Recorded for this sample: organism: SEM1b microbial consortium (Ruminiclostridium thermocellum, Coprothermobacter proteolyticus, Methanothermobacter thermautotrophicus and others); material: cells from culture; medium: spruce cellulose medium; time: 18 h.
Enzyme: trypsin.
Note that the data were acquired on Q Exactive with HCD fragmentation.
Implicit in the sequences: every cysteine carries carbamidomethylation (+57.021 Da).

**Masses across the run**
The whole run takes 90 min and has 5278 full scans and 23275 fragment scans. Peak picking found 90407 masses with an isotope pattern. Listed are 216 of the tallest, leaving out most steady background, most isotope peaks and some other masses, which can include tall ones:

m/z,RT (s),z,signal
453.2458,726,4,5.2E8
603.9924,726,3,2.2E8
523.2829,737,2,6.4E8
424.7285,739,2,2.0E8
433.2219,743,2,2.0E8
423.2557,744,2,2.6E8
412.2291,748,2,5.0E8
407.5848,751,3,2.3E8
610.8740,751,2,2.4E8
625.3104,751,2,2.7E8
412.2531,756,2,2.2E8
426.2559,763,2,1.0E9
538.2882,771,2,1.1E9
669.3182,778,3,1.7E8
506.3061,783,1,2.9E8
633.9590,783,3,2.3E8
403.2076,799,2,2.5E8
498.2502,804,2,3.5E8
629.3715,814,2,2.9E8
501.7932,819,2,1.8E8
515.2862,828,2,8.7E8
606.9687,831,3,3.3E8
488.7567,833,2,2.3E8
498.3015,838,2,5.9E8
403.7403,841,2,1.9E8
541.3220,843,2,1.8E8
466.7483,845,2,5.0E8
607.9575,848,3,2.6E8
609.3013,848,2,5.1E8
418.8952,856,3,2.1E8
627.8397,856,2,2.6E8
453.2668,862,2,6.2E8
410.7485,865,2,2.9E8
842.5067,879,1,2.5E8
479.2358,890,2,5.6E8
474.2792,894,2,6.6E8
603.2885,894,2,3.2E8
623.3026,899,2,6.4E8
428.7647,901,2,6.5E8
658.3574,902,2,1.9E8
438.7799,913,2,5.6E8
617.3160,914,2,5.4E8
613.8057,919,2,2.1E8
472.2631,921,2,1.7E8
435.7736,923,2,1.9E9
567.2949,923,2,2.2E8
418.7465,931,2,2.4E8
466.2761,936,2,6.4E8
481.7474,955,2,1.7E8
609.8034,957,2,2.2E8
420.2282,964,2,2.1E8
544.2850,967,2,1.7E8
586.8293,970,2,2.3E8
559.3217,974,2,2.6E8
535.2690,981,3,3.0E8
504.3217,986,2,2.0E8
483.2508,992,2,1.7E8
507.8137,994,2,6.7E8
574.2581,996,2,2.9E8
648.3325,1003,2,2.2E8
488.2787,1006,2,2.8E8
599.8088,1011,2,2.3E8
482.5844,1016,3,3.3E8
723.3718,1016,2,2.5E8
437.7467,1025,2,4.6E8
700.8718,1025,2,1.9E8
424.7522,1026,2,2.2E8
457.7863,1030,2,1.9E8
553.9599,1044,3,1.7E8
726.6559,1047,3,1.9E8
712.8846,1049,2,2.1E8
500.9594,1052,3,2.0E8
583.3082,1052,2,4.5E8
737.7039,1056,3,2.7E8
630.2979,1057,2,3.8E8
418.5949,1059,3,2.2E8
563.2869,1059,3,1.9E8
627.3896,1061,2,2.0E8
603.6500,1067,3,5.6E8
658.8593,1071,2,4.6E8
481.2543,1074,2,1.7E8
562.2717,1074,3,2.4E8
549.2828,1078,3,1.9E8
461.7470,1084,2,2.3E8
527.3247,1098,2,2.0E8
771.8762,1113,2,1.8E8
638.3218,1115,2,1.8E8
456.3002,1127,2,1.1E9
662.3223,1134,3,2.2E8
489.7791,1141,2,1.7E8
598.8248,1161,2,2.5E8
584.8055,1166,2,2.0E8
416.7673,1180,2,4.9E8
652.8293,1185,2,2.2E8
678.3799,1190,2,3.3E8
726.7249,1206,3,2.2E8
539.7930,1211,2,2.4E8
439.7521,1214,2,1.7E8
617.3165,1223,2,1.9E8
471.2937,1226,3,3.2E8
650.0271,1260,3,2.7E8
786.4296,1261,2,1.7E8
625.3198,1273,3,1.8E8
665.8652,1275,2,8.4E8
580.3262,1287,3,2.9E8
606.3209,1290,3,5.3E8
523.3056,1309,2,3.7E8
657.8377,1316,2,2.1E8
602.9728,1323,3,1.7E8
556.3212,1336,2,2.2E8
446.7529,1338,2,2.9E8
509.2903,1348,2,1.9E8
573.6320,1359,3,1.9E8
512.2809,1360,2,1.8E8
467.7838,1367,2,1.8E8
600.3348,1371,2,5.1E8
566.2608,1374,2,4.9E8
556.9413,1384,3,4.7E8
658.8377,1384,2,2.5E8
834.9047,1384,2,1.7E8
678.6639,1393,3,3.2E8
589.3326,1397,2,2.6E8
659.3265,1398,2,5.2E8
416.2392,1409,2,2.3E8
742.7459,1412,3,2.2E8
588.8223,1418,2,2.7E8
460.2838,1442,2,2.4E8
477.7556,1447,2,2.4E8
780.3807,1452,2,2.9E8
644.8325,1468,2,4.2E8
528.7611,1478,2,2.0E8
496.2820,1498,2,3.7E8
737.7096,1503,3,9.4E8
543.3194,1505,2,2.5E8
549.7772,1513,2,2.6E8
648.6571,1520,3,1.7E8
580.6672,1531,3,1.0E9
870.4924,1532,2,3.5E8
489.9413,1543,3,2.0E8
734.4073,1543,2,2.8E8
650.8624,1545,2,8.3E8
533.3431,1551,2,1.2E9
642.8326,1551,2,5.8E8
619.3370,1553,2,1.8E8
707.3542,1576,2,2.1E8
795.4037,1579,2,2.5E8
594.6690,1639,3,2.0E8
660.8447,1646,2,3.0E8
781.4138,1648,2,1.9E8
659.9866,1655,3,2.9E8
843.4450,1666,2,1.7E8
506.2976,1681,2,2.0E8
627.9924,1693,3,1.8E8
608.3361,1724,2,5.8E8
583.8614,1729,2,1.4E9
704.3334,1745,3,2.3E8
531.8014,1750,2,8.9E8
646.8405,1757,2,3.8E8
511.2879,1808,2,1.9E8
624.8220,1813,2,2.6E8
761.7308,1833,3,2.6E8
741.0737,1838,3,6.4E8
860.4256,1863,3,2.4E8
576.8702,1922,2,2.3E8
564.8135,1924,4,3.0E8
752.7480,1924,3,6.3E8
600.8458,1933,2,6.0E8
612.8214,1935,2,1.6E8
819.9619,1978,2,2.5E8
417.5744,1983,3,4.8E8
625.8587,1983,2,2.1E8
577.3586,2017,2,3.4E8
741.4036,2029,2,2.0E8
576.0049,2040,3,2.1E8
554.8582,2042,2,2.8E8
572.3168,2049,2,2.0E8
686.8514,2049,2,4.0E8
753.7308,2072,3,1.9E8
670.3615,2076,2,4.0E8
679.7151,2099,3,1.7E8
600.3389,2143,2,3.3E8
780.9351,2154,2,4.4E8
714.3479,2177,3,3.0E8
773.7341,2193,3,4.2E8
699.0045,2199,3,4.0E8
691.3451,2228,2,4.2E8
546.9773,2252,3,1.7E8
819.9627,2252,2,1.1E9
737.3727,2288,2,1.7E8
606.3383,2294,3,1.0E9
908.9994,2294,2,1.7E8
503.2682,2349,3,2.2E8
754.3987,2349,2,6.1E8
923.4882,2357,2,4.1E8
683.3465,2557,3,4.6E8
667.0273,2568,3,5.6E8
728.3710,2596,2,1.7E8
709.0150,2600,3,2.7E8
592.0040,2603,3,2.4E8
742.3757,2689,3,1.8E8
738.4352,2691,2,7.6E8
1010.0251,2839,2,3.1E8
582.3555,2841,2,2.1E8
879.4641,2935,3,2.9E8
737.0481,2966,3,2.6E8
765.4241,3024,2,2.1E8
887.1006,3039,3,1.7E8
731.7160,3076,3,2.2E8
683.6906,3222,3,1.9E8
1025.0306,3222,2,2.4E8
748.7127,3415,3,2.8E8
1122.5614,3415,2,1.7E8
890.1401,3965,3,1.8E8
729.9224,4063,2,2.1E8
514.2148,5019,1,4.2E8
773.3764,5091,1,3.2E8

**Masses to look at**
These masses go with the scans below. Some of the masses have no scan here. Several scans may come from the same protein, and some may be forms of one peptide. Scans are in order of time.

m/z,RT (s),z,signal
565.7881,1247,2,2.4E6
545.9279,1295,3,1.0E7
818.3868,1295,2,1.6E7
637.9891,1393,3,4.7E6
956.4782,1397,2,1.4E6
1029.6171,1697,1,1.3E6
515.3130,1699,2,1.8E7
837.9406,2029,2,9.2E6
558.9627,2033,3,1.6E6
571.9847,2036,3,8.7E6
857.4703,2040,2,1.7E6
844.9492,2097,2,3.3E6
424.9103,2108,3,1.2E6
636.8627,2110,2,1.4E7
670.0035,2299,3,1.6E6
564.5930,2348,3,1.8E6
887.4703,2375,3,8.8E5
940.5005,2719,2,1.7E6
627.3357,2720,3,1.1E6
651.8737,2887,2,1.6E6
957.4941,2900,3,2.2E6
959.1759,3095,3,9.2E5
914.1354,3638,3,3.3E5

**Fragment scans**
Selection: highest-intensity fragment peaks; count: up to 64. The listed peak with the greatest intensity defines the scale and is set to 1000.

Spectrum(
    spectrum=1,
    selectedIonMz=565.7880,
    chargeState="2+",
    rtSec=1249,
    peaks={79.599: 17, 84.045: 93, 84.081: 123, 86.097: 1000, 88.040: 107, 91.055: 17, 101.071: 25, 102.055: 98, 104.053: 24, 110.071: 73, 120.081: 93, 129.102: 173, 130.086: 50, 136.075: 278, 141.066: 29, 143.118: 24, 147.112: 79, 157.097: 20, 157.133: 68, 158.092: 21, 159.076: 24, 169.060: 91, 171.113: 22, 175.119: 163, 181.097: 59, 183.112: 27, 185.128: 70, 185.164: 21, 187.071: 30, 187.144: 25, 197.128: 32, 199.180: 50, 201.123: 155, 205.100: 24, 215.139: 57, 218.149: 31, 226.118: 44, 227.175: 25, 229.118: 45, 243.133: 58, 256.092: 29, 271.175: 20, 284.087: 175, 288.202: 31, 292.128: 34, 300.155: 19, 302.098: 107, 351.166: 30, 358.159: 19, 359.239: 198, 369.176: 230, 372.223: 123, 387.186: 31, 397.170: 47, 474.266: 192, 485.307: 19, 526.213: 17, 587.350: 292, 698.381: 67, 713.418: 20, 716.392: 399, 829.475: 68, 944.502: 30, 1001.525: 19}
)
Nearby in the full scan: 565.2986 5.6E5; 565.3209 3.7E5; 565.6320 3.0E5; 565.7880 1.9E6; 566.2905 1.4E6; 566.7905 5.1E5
Best candidate: EGDIEIDALR 99%
Annotation: 84.045 = immonium E-H2O, 86.097 = immonium L/I, 88.040 = immonium D, 102.055 = a1, 157.133 = int(AL-CO), 158.092 = y1-NH3, 159.076 = a2, 169.060 = b2-H2O, 175.119 = y1, 185.128 = int(AL), 187.071 = b2, 201.123 = int(DI-CO), 215.139 = int(IE-CO), 229.118 = int(DI), 243.133 = int(IE), 271.175 = y2-NH3, 284.087 = b3-H2O, 288.202 = y2, 300.155 = int(IDA), 302.098 = b3, 358.159 = int(DIE), 359.239 = y3, 397.170 = b4-H2O, 474.266 = y4, 526.213 = b5-H2O, 587.350 = y5, 698.381 = y6-H2O, 716.392 = y6, 829.475 = y7, 944.502 = y8, 1001.525 = y9

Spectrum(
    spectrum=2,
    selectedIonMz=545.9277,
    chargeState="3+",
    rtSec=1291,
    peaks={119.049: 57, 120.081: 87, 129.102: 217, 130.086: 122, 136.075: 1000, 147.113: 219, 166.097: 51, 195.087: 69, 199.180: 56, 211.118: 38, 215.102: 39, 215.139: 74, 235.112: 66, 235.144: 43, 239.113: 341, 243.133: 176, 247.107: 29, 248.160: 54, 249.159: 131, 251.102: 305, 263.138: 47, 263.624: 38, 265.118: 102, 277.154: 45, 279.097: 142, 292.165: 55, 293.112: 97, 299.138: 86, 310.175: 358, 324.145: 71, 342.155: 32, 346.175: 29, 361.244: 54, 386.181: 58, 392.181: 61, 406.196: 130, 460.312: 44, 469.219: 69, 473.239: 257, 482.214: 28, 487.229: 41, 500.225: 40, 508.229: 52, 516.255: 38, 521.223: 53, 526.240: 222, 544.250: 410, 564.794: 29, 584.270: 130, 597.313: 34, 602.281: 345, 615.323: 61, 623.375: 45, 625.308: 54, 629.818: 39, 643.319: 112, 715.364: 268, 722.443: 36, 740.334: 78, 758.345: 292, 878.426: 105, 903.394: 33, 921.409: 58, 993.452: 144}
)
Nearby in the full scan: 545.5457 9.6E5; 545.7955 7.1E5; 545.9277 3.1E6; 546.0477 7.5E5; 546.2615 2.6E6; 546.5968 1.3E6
Best candidate: HTFTGVDYIEYYK 99%
Annotation: 120.081 = immonium F, 129.102 = y1-H2O, 130.086 = y1-NH3, 136.075 = immonium Y, 147.113 = y1, 211.118 = a2, 215.102 = int(VD), 215.139 = int(IE-CO), 235.112 = b4-H2O²⁺, 239.113 = b2, 243.133 = int(IE), 249.159 = int(YI-CO), 251.102 = int(DY-CO), 263.624 = b5-H2O²⁺, 265.118 = int(EY-CO), 277.154 = int(YI), 279.097 = int(DY), 292.165 = y2-H2O, 293.112 = int(EY), 310.175 = y2, 386.181 = b3, 392.181 = int(DYI), 406.196 = int(YIE), 469.219 = b4-H2O, 473.239 = y3, 487.229 = b4, 516.255 = a5, 521.223 = int(DYIE), 526.240 = b5-H2O, 544.250 = b5, 584.270 = y4-H2O, 602.281 = y4, 615.323 = a6, 625.308 = b6-H2O, 643.319 = b6, 715.364 = y5, 740.334 = b7-H2O, 758.345 = b7, 878.426 = y6, 903.394 = b8-H2O, 921.409 = b8, 993.452 = y7

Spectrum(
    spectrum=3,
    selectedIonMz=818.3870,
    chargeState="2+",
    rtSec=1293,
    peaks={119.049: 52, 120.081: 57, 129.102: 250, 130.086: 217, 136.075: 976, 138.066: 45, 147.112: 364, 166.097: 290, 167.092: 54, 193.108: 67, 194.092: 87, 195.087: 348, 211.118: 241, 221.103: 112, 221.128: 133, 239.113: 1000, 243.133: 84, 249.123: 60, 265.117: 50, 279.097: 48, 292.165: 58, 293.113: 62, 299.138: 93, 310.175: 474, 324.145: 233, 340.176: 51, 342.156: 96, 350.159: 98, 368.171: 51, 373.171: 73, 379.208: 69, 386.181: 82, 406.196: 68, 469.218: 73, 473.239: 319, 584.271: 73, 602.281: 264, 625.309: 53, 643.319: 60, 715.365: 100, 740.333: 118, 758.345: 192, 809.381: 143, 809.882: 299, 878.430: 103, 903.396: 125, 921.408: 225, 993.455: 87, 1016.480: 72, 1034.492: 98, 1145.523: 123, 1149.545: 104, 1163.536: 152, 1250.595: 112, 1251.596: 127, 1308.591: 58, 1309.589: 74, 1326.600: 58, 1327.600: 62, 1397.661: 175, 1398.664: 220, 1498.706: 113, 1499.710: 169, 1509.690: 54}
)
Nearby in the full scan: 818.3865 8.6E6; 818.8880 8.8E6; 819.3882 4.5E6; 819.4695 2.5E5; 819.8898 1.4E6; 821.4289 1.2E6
The same neutral mass as scan 2, in a different charge state and at about the same time. Recurring here: that scan's b8, y1, y2, y3, y4, y5, y6 and y7.
Best candidate: HTFTGVDYIEYYK 99%
Annotation: 120.081 = immonium F, 129.102 = y1-H2O, 130.086 = y1-NH3, 136.075 = immonium Y, 147.112 = y1, 211.118 = a2, 221.103 = b2-H2O, 221.128 = int(TF-CO), 239.113 = b2, 243.133 = int(IE), 249.123 = int(TF), 265.117 = int(EY-CO), 279.097 = int(DY), 292.165 = y2-H2O, 293.113 = int(EY), 310.175 = y2, 368.171 = b3-H2O, 373.171 = int(TGVD), 386.181 = b3, 406.196 = int(YIE), 469.218 = b4-H2O, 473.239 = y3, 584.271 = y4-H2O, 602.281 = y4, 625.309 = b6-H2O, 643.319 = b6, 715.365 = y5, 740.333 = b7-H2O, 758.345 = b7, 809.381 = prec-H2O²⁺, 878.430 = y6, 903.396 = b8-H2O, 921.408 = b8, 993.455 = y7, 1016.480 = b9-H2O, 1034.492 = b9, 1145.523 = b10-H2O, 1149.545 = y9, 1163.536 = b10, 1250.595 = y10, 1251.596 = y10 M+1, 1308.591 = b11-H2O, 1309.589 = b11-H2O M+1, 1326.600 = b11, 1327.600 = b11 M+1, 1397.661 = y11, 1398.664 = y11 M+1, 1498.706 = y12, 1499.710 = y12 M+1

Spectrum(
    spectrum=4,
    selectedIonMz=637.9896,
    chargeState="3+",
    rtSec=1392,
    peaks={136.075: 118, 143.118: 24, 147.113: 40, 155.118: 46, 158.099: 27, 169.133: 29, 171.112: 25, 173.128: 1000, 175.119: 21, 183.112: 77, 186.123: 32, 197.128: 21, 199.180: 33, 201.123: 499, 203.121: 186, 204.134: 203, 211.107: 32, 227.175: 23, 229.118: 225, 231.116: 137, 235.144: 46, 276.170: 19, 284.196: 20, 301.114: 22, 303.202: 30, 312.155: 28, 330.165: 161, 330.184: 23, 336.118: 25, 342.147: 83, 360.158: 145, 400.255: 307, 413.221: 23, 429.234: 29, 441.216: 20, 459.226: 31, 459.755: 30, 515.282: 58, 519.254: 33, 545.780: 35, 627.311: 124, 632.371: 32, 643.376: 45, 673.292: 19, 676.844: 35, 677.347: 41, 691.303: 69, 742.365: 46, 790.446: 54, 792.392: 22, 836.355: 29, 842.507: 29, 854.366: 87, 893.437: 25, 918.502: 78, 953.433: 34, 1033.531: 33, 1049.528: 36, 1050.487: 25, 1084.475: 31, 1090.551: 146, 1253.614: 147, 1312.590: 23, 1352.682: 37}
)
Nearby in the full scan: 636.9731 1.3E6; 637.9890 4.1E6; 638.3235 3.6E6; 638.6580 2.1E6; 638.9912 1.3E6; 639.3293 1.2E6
Best candidate: TVEVMVYGDGAFKDPVGK 99%
Annotation: 136.075 = immonium Y, 147.113 = y1, 169.133 = int(PV-CO), 173.128 = a2, 183.112 = b2-H2O, 186.123 = y2-H2O, 197.128 = int(PV), 201.123 = b2, 203.121 = int(VM-CO), 204.134 = y2, 211.107 = int(VE-H2O), 229.118 = int(VE), 231.116 = int(VM), 276.170 = int(FK), 301.114 = int(GDGA), 303.202 = y3, 312.155 = b3-H2O, 330.165 = b3, 330.184 = int(VMV), 336.118 = int(YGD), 342.147 = int(EVM-H2O), 360.158 = int(EVM), 400.255 = y4, 429.234 = b4, 459.226 = int(VEVM), 459.755 = y9²⁺, 515.282 = y5, 545.780 = y11²⁺, 627.311 = y12²⁺, 643.376 = y6, 676.844 = y13²⁺, 677.347 = y13²⁺ M+1, 742.365 = y14²⁺, 790.446 = y7, 918.502 = y9, 1033.531 = y10, 1090.551 = y11, 1253.614 = y12, 1352.682 = y13

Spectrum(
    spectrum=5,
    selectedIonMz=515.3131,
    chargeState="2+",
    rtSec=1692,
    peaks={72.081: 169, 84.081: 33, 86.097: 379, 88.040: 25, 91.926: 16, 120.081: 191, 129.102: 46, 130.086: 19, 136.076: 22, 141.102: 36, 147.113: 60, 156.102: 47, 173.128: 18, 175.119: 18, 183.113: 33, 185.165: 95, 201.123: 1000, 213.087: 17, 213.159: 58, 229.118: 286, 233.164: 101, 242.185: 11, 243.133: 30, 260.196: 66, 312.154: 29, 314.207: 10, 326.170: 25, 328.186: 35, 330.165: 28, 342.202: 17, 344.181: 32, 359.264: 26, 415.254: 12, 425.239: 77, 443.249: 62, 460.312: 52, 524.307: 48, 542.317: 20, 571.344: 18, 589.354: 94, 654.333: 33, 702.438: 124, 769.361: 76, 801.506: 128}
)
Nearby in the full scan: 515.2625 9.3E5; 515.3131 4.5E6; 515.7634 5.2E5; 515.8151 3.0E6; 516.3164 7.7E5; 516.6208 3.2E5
Best candidate: DIVIETVLK 99%
Annotation: 72.081 = immonium V, 84.081 = immonium K-NH3, 86.097 = immonium L/I, 88.040 = a1, 129.102 = y1-H2O, 130.086 = y1-NH3, 147.113 = y1, 185.165 = int(IV-CO), 201.123 = a2, 213.159 = int(IV), 229.118 = b2, 242.185 = y2-H2O, 243.133 = int(IE), 260.196 = y2, 312.154 = int(ETV-H2O), 314.207 = int(TVL), 326.170 = int(IET-H2O), 328.186 = b3, 330.165 = int(ETV), 342.202 = int(VIE), 344.181 = int(IET), 359.264 = y3, 443.249 = int(VIET), 460.312 = y4, 571.344 = y5-H2O, 589.354 = y5, 702.438 = y6, 801.506 = y7

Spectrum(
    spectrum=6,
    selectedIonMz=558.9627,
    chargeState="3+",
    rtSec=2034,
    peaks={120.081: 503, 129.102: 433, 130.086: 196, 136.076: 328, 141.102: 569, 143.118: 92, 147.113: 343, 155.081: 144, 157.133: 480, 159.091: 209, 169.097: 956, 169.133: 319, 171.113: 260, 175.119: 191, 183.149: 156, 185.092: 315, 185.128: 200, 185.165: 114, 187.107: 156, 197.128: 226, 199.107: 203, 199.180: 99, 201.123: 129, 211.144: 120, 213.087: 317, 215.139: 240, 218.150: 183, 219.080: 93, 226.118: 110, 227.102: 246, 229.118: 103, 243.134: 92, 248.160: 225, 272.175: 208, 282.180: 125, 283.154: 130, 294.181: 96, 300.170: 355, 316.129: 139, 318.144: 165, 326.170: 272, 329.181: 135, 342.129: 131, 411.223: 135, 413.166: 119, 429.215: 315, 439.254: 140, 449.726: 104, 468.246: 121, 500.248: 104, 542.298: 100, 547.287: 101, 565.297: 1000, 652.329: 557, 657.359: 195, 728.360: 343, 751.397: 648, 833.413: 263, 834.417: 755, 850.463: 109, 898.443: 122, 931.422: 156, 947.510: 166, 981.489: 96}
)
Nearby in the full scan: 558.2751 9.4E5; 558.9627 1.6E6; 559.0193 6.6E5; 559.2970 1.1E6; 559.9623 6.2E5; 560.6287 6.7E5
Best candidate: IWELADPVVSPGYTK 99%
Annotation: 129.102 = y1-H2O, 130.086 = y1-NH3, 136.076 = immonium Y, 147.113 = y1, 159.091 = immonium W, 248.160 = y2, 272.175 = a2, 283.154 = y5²⁺, 300.170 = b2, 318.144 = int(PGY), 411.223 = y3, 429.215 = b3, 468.246 = y4, 500.248 = int(WELA), 542.298 = b4, 547.287 = y5-H2O, 565.297 = y5, 652.329 = y6, 728.360 = b6, 751.397 = y7, 850.463 = y8, 947.510 = y9

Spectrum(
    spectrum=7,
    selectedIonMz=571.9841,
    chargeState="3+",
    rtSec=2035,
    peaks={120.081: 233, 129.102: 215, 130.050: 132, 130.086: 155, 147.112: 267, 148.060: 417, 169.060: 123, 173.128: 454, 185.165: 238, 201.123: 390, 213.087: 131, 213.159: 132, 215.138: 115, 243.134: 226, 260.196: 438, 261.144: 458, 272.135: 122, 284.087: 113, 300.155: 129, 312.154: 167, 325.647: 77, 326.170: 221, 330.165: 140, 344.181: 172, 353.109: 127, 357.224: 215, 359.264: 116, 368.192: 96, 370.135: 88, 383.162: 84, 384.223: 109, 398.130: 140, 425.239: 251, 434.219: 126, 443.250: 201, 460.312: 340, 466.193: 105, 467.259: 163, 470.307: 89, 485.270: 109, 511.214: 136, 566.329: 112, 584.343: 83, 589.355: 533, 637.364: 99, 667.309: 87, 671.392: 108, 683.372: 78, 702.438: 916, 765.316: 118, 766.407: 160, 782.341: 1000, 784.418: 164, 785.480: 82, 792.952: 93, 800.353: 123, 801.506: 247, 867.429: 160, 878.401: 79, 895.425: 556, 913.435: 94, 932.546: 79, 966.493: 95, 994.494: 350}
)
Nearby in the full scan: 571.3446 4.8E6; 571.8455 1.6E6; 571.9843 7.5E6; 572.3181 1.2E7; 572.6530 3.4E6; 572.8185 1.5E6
Compared with scan 5, the neutral mass is about 684.32 Da heavier. Recurring here: scan 5's y1, y2, y3, y4, y5, y6 and y7. Shifted by that mass: that scan's b2 to 913.435 (b8 here).
Best candidate: EGDNIRDIVIETVLK 99%
Annotation: 129.102 = y1-H2O, 130.086 = y1-NH3, 147.112 = y1, 169.060 = b2-H2O, 173.128 = int(TV-CO), 185.165 = int(IV-CO), 201.123 = int(TV), 213.159 = int(IV), 215.138 = int(IE-CO), 243.134 = int(IE), 260.196 = y2, 272.135 = int(RD), 284.087 = b3-H2O, 312.154 = int(ETV-H2O), 326.170 = int(IET-H2O), 330.165 = int(ETV), 344.181 = int(IET), 359.264 = y3, 398.130 = b4-H2O, 443.250 = int(VIET), 460.312 = y4, 511.214 = b5-H2O, 589.355 = y5, 667.309 = b6-H2O, 702.438 = y6, 782.341 = b7-H2O, 784.418 = b14²⁺, 792.952 = y14²⁺, 800.353 = b7, 801.506 = y7, 895.425 = b8-H2O, 913.435 = b8, 994.494 = b9-H2O

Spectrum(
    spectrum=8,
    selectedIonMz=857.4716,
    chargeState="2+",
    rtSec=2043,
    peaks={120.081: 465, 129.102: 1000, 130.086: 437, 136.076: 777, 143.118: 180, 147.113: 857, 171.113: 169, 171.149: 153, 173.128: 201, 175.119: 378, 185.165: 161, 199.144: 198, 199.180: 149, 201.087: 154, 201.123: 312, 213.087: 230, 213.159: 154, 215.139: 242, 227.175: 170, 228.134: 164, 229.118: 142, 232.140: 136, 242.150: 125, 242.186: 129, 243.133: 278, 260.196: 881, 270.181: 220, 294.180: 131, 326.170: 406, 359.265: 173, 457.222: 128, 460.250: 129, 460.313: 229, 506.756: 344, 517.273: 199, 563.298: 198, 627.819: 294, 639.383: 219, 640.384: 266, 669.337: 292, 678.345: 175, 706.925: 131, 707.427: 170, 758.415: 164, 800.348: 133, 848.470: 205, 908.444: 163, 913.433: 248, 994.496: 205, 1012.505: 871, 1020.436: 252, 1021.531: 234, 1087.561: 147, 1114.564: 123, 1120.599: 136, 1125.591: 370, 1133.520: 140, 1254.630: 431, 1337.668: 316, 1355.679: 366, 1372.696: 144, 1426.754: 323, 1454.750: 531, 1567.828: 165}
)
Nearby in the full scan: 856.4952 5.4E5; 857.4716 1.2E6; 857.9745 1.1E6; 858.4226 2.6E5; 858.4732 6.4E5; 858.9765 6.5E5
The same neutral mass as scan 7, in a different charge state and at about the same time. Shared peaks include that scan's b7, b8, y1, y2, y3 and y4.
Best candidate: EGDNIRDIVIETVLK 99%
Annotation: 129.102 = y1-H2O, 130.086 = y1-NH3, 147.113 = y1, 173.128 = int(TV-CO), 185.165 = int(IV-CO), 201.123 = int(TV), 213.159 = int(IV), 215.139 = int(IE-CO), 228.134 = int(NI), 229.118 = int(DI), 242.186 = y2-H2O, 243.133 = int(IE), 260.196 = y2, 359.265 = y3, 457.222 = b8²⁺, 460.313 = y4, 506.756 = b9²⁺, 563.298 = b10²⁺, 627.819 = b11²⁺, 669.337 = b12-H2O²⁺, 678.345 = b12²⁺, 706.925 = y12²⁺, 707.427 = y12²⁺ M+1, 800.348 = b7, 848.470 = prec-H2O²⁺, 913.433 = b8, 994.496 = b9-H2O, 1012.505 = b9, 1125.591 = b10, 1254.630 = b11, 1337.668 = b12-H2O, 1355.679 = b12, 1426.754 = a13, 1454.750 = b13, 1567.828 = b14

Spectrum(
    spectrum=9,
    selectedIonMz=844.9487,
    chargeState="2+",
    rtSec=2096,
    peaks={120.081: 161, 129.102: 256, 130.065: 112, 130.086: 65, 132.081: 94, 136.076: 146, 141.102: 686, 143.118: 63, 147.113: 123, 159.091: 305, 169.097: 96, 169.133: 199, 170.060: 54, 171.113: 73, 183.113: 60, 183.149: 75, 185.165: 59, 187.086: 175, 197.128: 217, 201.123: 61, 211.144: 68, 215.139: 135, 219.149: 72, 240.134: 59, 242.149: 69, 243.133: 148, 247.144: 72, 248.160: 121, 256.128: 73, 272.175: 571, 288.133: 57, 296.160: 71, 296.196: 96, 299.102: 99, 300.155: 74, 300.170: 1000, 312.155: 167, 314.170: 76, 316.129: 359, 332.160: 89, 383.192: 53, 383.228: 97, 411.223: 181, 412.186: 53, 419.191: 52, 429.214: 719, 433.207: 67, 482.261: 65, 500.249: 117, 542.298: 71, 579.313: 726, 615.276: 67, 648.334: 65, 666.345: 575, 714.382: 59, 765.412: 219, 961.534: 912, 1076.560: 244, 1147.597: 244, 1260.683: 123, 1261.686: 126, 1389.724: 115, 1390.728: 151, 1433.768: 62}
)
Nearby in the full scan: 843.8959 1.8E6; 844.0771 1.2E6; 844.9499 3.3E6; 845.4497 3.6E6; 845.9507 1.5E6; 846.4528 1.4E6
Best candidate: unassigned

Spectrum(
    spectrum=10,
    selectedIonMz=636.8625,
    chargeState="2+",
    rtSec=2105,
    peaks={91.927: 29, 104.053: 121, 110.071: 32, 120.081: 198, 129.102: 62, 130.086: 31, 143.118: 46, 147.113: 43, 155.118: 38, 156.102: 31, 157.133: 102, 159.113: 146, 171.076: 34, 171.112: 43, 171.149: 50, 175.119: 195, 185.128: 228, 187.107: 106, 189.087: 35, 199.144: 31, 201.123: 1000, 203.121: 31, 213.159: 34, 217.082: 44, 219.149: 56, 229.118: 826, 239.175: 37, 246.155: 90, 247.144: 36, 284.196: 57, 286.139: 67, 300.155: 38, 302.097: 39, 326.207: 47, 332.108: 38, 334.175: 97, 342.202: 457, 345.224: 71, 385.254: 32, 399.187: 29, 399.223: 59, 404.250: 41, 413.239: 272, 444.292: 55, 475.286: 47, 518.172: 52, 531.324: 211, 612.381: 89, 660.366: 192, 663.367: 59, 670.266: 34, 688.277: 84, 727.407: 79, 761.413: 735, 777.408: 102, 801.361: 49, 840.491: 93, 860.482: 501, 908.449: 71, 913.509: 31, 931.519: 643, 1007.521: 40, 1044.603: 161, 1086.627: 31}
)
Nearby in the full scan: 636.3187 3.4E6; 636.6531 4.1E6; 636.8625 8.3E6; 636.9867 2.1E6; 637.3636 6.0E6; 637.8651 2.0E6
Best candidate: DIIGITESVVAR 99%
Annotation: 143.118 = int(IG-CO), 159.113 = int(SV-CO), 171.112 = int(IG), 171.149 = int(VV-CO), 175.119 = y1, 187.107 = int(SV), 199.144 = int(VV), 201.123 = a2, 229.118 = b2, 246.155 = y2, 284.196 = int(IIG), 342.202 = b3, 345.224 = y3, 399.223 = b4, 444.292 = y4, 531.324 = y5, 660.366 = y6, 761.413 = y7, 913.509 = y9-H2O, 931.519 = y9, 1044.603 = y10
Probably mixed in: TDDADVAIVVMNSTAGTVK [z=3] - 147.113 = y1, 217.082 = b2, 332.108 = b3, 404.250 = y4, 475.286 = y5, 518.172 = b5, 663.367 = y7, 688.277 = b7, 777.408 = y8, 801.361 = b8, 908.449 = y9, 1007.521 = y10

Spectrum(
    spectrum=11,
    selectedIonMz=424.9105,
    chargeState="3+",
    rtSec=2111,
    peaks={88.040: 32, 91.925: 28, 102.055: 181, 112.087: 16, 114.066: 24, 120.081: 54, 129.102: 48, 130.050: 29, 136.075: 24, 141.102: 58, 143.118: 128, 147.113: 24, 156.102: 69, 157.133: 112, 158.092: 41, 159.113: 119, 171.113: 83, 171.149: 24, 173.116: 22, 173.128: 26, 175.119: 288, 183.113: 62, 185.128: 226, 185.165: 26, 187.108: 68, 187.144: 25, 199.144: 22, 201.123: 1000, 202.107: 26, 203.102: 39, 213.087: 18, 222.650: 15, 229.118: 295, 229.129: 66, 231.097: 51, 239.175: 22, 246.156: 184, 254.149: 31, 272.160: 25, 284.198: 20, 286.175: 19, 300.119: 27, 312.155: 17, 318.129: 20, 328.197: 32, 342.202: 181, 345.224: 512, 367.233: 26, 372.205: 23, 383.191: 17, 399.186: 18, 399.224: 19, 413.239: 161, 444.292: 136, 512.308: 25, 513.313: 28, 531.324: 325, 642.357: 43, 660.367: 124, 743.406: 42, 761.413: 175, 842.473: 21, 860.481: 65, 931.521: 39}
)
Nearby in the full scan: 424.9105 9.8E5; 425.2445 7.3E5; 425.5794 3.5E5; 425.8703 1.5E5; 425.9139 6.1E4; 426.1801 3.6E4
The same neutral mass as scan 10, at another charge and at about the same time. Recurring here: that scan's y1, y2, y3, y4, y5, y6, y7 and y9.
Best candidate: DIIGITESVVAR 99%
Annotation: 88.040 = a1, 102.055 = immonium E, 112.087 = immonium R-NH3, 143.118 = int(IG-CO), 158.092 = y1-NH3, 159.113 = int(SV-CO), 171.113 = int(IG), 171.149 = int(VV-CO), 173.116 = y3²⁺, 175.119 = y1, 187.108 = int(SV), 199.144 = int(VV), 201.123 = a2, 203.102 = int(TE-CO), 213.087 = int(TE-H2O), 222.650 = y4²⁺, 229.118 = b2, 229.129 = y2-NH3, 231.097 = int(TE), 246.156 = y2, 254.149 = int(GIT-H2O), 272.160 = int(GIT), 284.198 = int(IIG), 286.175 = int(SVV), 300.119 = int(TES-H2O), 318.129 = int(TES), 328.197 = y3-NH3, 342.202 = b3, 345.224 = y3, 372.205 = y7-H2O²⁺, 399.224 = b4, 444.292 = y4, 512.308 = b5, 513.313 = y5-H2O, 531.324 = y5, 642.357 = y6-H2O, 660.367 = y6, 743.406 = y7-H2O, 761.413 = y7, 931.521 = y9

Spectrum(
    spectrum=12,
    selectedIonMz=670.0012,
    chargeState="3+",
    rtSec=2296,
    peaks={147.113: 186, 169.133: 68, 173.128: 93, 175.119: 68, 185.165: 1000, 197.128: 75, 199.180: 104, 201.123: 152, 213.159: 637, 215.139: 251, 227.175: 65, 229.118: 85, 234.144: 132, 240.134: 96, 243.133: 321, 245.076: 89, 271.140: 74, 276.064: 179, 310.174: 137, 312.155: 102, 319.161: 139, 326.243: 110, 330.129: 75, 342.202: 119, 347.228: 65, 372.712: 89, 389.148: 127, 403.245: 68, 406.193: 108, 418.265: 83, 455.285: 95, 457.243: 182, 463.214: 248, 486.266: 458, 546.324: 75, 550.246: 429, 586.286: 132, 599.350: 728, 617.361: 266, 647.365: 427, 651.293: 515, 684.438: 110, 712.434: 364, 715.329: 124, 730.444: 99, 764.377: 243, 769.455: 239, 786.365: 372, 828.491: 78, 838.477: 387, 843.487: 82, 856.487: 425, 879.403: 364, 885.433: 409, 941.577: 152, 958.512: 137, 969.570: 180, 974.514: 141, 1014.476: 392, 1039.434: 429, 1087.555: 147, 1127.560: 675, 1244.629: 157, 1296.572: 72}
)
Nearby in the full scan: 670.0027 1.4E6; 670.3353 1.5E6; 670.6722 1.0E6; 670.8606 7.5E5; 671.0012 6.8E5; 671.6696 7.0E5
Best candidate: RLTDLIGSLCDLTSGSGDK 90%
Annotation: 147.113 = y1, 319.161 = y3, 342.202 = int(DLI), 389.148 = int(LCD), 406.193 = y4, 463.214 = y5, 486.266 = b4, 550.246 = y6, 599.350 = b5, 651.293 = y7, 684.438 = a6, 712.434 = b6, 764.377 = y8, 769.455 = b7, 828.491 = a8, 838.477 = b8-H2O, 856.487 = b8, 879.403 = y9, 941.577 = a9, 969.570 = b9, 1039.434 = y10, 1244.629 = b11, 1296.572 = y13
Probably mixed in: VILEVAEEFYK [z=2] - 213.159 = b2, 310.174 = y2, 326.243 = b3, 455.285 = b4, 457.243 = y3, 586.286 = y4, 715.329 = y5, 786.365 = y6, 885.433 = y7, 1014.476 = y8, 1127.560 = y9

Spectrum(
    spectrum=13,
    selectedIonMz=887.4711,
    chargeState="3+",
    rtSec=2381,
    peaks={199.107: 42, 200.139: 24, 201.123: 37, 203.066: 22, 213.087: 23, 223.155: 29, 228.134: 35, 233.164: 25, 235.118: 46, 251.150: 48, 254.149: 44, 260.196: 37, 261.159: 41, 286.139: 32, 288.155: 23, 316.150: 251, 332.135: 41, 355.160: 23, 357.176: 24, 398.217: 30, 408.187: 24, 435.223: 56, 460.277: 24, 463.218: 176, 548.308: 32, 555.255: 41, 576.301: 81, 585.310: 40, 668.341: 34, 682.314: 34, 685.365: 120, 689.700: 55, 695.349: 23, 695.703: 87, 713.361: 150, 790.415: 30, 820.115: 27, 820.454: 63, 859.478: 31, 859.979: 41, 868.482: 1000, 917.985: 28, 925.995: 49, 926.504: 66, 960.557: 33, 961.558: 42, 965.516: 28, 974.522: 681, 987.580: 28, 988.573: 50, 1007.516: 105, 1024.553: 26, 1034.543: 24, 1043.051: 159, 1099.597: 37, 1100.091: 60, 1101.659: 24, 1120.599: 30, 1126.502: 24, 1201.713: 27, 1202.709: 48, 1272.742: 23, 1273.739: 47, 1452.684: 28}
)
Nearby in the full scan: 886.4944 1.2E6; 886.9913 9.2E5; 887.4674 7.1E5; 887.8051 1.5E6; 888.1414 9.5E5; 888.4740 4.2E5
Best candidate: SDLFLHPDPSTLSILPWRPQQGR 90%
Annotation: 201.123 = int(LS), 203.066 = b2, 213.087 = int(PD), 223.155 = int(LH-CO), 233.164 = int(LF-CO), 235.118 = int(HP), 251.150 = int(LH), 261.159 = int(LF), 286.139 = int(PST), 288.155 = a3, 316.150 = b3, 398.217 = int(FLH), 435.223 = a4, 463.218 = b4, 548.308 = a5, 576.301 = b5, 585.310 = y5, 685.365 = a6, 695.349 = b6-H2O, 713.361 = b6, 820.115 = y21³⁺, 820.454 = y21³⁺ M+1, 859.478 = y15-H2O²⁺, 859.979 = y15-H2O²⁺ M+1, 868.482 = y15²⁺, 925.995 = y16²⁺, 926.504 = y16²⁺ M+1, 965.516 = y17-H2O²⁺, 974.522 = y17²⁺, 1007.516 = y8-NH3, 1034.543 = y18-NH3²⁺, 1043.051 = y18²⁺, 1099.597 = y19²⁺, 1100.091 = y19²⁺ M+1, 1120.599 = y9-NH3

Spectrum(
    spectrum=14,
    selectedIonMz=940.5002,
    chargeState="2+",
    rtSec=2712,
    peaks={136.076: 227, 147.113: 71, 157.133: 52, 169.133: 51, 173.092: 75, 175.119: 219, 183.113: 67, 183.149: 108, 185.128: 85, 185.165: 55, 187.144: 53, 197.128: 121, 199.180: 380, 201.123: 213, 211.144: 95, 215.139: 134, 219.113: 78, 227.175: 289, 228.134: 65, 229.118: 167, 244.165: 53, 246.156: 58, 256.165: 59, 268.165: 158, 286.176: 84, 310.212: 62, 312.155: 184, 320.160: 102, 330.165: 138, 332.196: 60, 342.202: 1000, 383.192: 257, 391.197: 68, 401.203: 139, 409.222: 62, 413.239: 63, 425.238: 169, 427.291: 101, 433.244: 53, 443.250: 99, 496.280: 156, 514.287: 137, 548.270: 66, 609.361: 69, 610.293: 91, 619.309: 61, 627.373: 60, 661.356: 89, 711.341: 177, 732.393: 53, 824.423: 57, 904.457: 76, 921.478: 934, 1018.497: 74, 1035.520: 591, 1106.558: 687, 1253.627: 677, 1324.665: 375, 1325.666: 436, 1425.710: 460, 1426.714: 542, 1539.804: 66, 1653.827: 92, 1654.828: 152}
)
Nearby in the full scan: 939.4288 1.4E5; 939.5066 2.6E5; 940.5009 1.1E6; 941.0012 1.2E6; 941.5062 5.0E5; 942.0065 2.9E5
Best candidate: ILDITAFANPITNSYAR 99%
Annotation: 136.076 = immonium Y, 173.092 = int(TA), 175.119 = y1, 183.149 = int(PI-CO), 187.144 = int(IT-CO), 197.128 = int(IT-H2O), 199.180 = a2, 201.123 = int(LD-CO), 211.144 = int(PI), 215.139 = int(IT), 219.113 = int(AF), 227.175 = b2, 229.118 = int(LD), 246.156 = y2, 268.165 = int(ITA-H2O), 286.176 = int(ITA), 312.155 = int(DIT-H2O), 320.160 = int(TAF), 330.165 = int(DIT), 342.202 = b3, 391.197 = int(TAFA), 401.203 = int(DITA), 409.222 = y3, 433.244 = int(ITAF), 443.250 = int(LDIT), 609.361 = b6-H2O, 610.293 = y5, 627.373 = b6, 711.341 = y6, 824.423 = y7, 904.457 = y8-NH3, 921.478 = y8, 1018.497 = y9-NH3, 1035.520 = y9, 1106.558 = y10, 1253.627 = y11, 1324.665 = y12, 1325.666 = y12 M+1, 1425.710 = y13, 1426.714 = y13 M+1, 1653.827 = y15, 1654.828 = y15 M+1

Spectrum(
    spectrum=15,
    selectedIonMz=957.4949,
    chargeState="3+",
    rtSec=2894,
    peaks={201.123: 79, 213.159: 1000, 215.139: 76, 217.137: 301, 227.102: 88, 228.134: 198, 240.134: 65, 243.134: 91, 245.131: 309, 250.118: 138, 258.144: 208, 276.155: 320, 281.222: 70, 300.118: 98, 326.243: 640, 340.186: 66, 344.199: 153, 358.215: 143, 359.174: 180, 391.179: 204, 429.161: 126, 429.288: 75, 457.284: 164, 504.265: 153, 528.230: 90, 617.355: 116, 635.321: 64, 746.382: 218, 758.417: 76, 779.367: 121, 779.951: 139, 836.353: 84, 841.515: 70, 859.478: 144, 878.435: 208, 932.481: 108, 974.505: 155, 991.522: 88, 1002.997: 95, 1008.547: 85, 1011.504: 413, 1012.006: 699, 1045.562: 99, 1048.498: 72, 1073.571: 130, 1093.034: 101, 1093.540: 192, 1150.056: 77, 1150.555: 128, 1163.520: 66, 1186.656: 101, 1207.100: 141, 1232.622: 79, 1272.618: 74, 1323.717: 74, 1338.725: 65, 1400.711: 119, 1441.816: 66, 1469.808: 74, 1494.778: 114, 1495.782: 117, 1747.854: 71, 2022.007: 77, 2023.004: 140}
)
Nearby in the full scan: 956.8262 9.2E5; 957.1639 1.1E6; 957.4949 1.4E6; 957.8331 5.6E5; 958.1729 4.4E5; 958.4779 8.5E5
Best candidate: IVLMLN[Deamidated]YPSDEVGNHLIDIDLLDEK at M+1 70% or IVLMLNYPSDEVGNHLIDIDLLDEK at M+2 20%
The extra dalton could be deamidation or an isotope peak.
Annotation, assuming the first: 213.159 = b2, 217.137 = int(LM-CO), 245.131 = int(LM), 258.144 = y2-H2O, 276.155 = y2, 300.118 = int(PSD), 326.243 = b3, 344.199 = int(VLM), 358.215 = int(LML), 391.179 = y3, 429.161 = int(PSDE), 429.288 = a4, 457.284 = b4, 504.265 = y4, 528.230 = int(PSDEV), 617.355 = y5, 1002.997 = y18-NH3²⁺, 1011.504 = y18²⁺, 1012.006 = y18²⁺ M+1, 1073.571 = y9, 1093.034 = y19²⁺, 1093.540 = y19²⁺ M+1, 1150.555 = y20²⁺, 1186.656 = y10, 1207.100 = y21²⁺, 1272.618 = y22²⁺, 1323.717 = y11, 1494.778 = y13, 1495.782 = y13 M+1, 2022.007 = y18, 2023.004 = y18 M+1

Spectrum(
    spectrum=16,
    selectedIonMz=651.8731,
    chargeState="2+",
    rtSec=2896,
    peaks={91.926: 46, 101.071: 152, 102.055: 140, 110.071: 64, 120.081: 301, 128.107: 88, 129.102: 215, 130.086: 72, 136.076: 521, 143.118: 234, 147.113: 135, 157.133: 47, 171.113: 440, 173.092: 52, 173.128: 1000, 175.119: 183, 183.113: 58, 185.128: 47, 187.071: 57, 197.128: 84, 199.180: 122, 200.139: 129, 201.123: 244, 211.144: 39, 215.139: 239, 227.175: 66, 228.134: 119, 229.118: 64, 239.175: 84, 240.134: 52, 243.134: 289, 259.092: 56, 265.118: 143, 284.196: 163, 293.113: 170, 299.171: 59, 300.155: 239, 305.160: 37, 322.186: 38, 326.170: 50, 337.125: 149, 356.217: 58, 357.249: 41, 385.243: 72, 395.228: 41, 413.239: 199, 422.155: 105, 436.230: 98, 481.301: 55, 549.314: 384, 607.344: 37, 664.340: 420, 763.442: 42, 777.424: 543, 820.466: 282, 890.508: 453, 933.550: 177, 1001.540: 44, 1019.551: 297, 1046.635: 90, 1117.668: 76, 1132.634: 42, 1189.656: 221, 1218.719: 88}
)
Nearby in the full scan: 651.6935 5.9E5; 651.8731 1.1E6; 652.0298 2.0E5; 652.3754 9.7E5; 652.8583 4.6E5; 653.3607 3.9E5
Best candidate: IGLELLDINFR 99%
Annotation: 102.055 = immonium E, 120.081 = immonium F, 143.118 = a2, 171.113 = b2, 175.119 = y1, 284.196 = b3, 300.155 = int(GLE), 305.160 = y2-NH3, 322.186 = y2, 356.217 = int(LEL), 385.243 = a4, 395.228 = b4-H2O, 413.239 = b4, 436.230 = y3, 549.314 = y4, 664.340 = y5, 777.424 = y6, 890.508 = y7, 1001.540 = y8-H2O, 1019.551 = y8, 1132.634 = y9, 1189.656 = y10

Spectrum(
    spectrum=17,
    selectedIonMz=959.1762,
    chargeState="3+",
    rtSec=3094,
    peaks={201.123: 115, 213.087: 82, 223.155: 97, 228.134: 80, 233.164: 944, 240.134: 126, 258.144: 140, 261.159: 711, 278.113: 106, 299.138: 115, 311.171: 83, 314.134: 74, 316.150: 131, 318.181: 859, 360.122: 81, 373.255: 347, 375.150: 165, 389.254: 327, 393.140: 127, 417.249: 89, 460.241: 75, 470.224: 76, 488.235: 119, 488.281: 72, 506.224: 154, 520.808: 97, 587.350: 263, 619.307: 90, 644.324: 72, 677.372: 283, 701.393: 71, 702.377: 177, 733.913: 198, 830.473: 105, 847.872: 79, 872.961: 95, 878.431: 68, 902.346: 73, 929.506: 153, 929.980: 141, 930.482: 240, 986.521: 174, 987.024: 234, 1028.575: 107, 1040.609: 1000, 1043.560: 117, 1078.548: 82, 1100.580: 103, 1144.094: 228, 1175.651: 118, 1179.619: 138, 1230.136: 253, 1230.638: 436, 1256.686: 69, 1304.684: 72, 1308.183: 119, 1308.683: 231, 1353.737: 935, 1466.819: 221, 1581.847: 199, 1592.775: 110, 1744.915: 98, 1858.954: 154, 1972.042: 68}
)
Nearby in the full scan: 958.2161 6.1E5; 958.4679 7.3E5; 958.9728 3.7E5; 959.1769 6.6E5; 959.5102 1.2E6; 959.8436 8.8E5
Best candidate: FLGVTASDIINYDLPTDPLKDVDVVR 99%
Annotation: 201.123 = int(VT), 213.087 = int(DP), 228.134 = int(IN), 233.164 = a2, 240.134 = int(GVT-H2O), 258.144 = int(GVT), 261.159 = b2, 278.113 = int(NY), 314.134 = int(PTD), 316.150 = int(SDI), 318.181 = b3, 373.255 = y3, 375.150 = int(TASD), 389.254 = a4, 393.140 = int(NYD), 417.249 = b4, 488.281 = y4, 506.224 = int(INYD), 520.808 = y9²⁺, 587.350 = y5, 677.372 = y12²⁺, 702.377 = y6, 733.913 = y13²⁺, 830.473 = y7, 872.961 = y15²⁺, 929.980 = y16²⁺, 930.482 = y16²⁺ M+1, 986.521 = y17²⁺, 987.024 = y17²⁺ M+1, 1040.609 = y9, 1100.580 = y19²⁺, 1144.094 = y20²⁺, 1179.619 = y21²⁺, 1230.136 = y22²⁺, 1230.638 = y22²⁺ M+1, 1256.686 = y11, 1308.183 = y24²⁺, 1308.683 = y24²⁺ M+1, 1353.737 = y12, 1466.819 = y13, 1581.847 = y14, 1744.915 = y15, 1858.954 = y16, 1972.042 = y17

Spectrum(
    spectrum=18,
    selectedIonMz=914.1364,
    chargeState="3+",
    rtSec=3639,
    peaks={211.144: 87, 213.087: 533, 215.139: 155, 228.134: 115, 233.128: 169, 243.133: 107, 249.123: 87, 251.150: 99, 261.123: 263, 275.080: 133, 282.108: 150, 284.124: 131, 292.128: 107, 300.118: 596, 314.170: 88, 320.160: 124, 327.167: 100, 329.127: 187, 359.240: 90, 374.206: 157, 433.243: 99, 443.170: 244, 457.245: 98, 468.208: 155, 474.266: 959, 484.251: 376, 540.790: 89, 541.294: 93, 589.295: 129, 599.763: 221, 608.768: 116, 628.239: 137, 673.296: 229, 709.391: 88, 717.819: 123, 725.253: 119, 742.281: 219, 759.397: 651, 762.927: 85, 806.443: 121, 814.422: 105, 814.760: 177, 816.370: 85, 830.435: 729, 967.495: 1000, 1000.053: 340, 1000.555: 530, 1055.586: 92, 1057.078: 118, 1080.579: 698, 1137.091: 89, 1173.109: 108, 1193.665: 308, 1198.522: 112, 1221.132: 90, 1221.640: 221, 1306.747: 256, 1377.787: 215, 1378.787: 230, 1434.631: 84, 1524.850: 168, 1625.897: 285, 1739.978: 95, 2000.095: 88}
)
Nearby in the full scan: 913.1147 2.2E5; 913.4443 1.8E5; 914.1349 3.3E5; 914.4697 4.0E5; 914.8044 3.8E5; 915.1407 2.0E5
Best candidate: SPDPACNPYITFALILHAGLDGIER 90%
Annotation: 213.087 = int(PD), 215.139 = int(IT), 233.128 = int(PY-CO), 243.133 = int(IE), 249.123 = int(TF), 251.150 = int(LH), 261.123 = int(PY), 275.080 = int(CN), 282.108 = b3-H2O, 284.124 = int(DPA), 300.118 = b3, 320.160 = int(TFA), 329.127 = int(PAC), 374.206 = int(PYI), 433.243 = int(ITFA), 443.170 = int(PACN), 457.245 = y4-NH3, 468.208 = b5, 474.266 = y4, 484.251 = y9²⁺, 540.790 = y10²⁺, 541.294 = y10²⁺ M+1, 589.295 = y5, 628.239 = b6, 725.253 = b7-NH3, 742.281 = b7, 759.397 = y7, 762.927 = y14²⁺, 814.422 = y22³⁺, 814.760 = y22³⁺ M+1, 830.435 = y8, 967.495 = y9, 1000.053 = y18²⁺, 1000.555 = y18²⁺ M+1, 1057.078 = y19²⁺, 1080.579 = y10, 1137.091 = y20²⁺, 1193.665 = y11, 1198.522 = b11-H2O, 1221.132 = y22²⁺, 1221.640 = y22²⁺ M+1, 1306.747 = y12, 1377.787 = y13, 1378.787 = y13 M+1, 1434.631 = b13, 1524.850 = y14, 1625.897 = y15

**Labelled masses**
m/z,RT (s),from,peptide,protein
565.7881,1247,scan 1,EGDIEIDALR,top6A
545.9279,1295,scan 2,HTFTGVDYIEYYK,Coenzyme F420:L-glutamate ligase-like domain-containing protein (L7VNG7)
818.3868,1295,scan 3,HTFTGVDYIEYYK,Coenzyme F420:L-glutamate ligase-like domain-containing protein (L7VNG7)
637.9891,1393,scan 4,TVEVMVYGDGAFKDPVGK,Coenzyme F420:L-glutamate ligase-like domain-containing protein (L7VNG7)
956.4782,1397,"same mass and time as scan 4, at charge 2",TVEVMVYGDGAFKDPVGK,Coenzyme F420:L-glutamate ligase-like domain-containing protein (L7VNG7)
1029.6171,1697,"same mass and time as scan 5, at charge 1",DIVIETVLK,Coenzyme F420:L-glutamate ligase-like domain-containing protein (L7VNG7)
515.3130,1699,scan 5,DIVIETVLK,Coenzyme F420:L-glutamate ligase-like domain-containing protein (L7VNG7)
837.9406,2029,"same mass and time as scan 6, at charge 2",IWELADPVVSPGYTK,Coenzyme F420:L-glutamate ligase-like domain-containing protein (L7VNG7)
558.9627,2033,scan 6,IWELADPVVSPGYTK,Coenzyme F420:L-glutamate ligase-like domain-containing protein (L7VNG7)
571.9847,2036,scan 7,EGDNIRDIVIETVLK,Coenzyme F420:L-glutamate ligase-like domain-containing protein (L7VNG7)
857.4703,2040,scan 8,EGDNIRDIVIETVLK,Coenzyme F420:L-glutamate ligase-like domain-containing protein (L7VNG7)
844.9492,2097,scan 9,unknown,-
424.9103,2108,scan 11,DIIGITESVVAR,Coenzyme F420:L-glutamate ligase-like domain-containing protein (L7VNG7)
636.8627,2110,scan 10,DIIGITESVVAR,Coenzyme F420:L-glutamate ligase-like domain-containing protein (L7VNG7)
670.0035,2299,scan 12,RLTDLIGSLCDLTSGSGDK,Coenzyme F420:L-glutamate ligase-like domain-containing protein (L7VNG7)
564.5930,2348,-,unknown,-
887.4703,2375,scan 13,SDLFLHPDPSTLSILPWRPQQGR,Glutamine synthetase (A3DBW4)
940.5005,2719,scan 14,ILDITAFANPITNSYAR,Glutamine synthetase (A3DBW4)
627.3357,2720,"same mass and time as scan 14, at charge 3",ILDITAFANPITNSYAR,Glutamine synthetase (A3DBW4)
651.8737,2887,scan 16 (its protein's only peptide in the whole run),IGLELLDINFR,Glycosyl transferase group 1 (L7VMT8) (rests on one peptide)
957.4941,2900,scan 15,IVLMLN[Deamidated]YPSDEVGNHLIDIDLLDEK at M+1 (uncertain),Coenzyme F420:L-glutamate ligase-like domain-containing protein (L7VNG7)
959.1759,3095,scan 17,FLGVTASDIINYDLPTDPLKDVDVVR,top6A
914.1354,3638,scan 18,SPDPACNPYITFALILHAGLDGIER,Glutamine synthetase (A3DBW4)

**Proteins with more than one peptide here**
- Scans 1 and 17: 2 peptides of Type 2 DNA topoisomerase 6 subunit A (top6A, O27089, Methanothermobacter thermautotrophicus). These scans cover residues 148-157 and 271-296 of its 353 residues.
- Scans 2, 3, 4, 5, 6, 7, 8, 10, 11, 12 and 15: 8 peptides of Coenzyme F420:L-glutamate ligase-like domain-containing protein (Cst_c10080, L7VNG7, Thermoclostridium stercorarium). These scans cover residues 19-33, 46-57, 107-131, 154-166, 275-307 and 362-380 of its 396 residues.
- Scans 13, 14 and 18: 3 peptides of Glutamine synthetase (Cthe_0202, A3DBW4, Acetivibrio thermocellus). These scans cover residues 67-89, 279-295 and 332-356 of its 440 residues.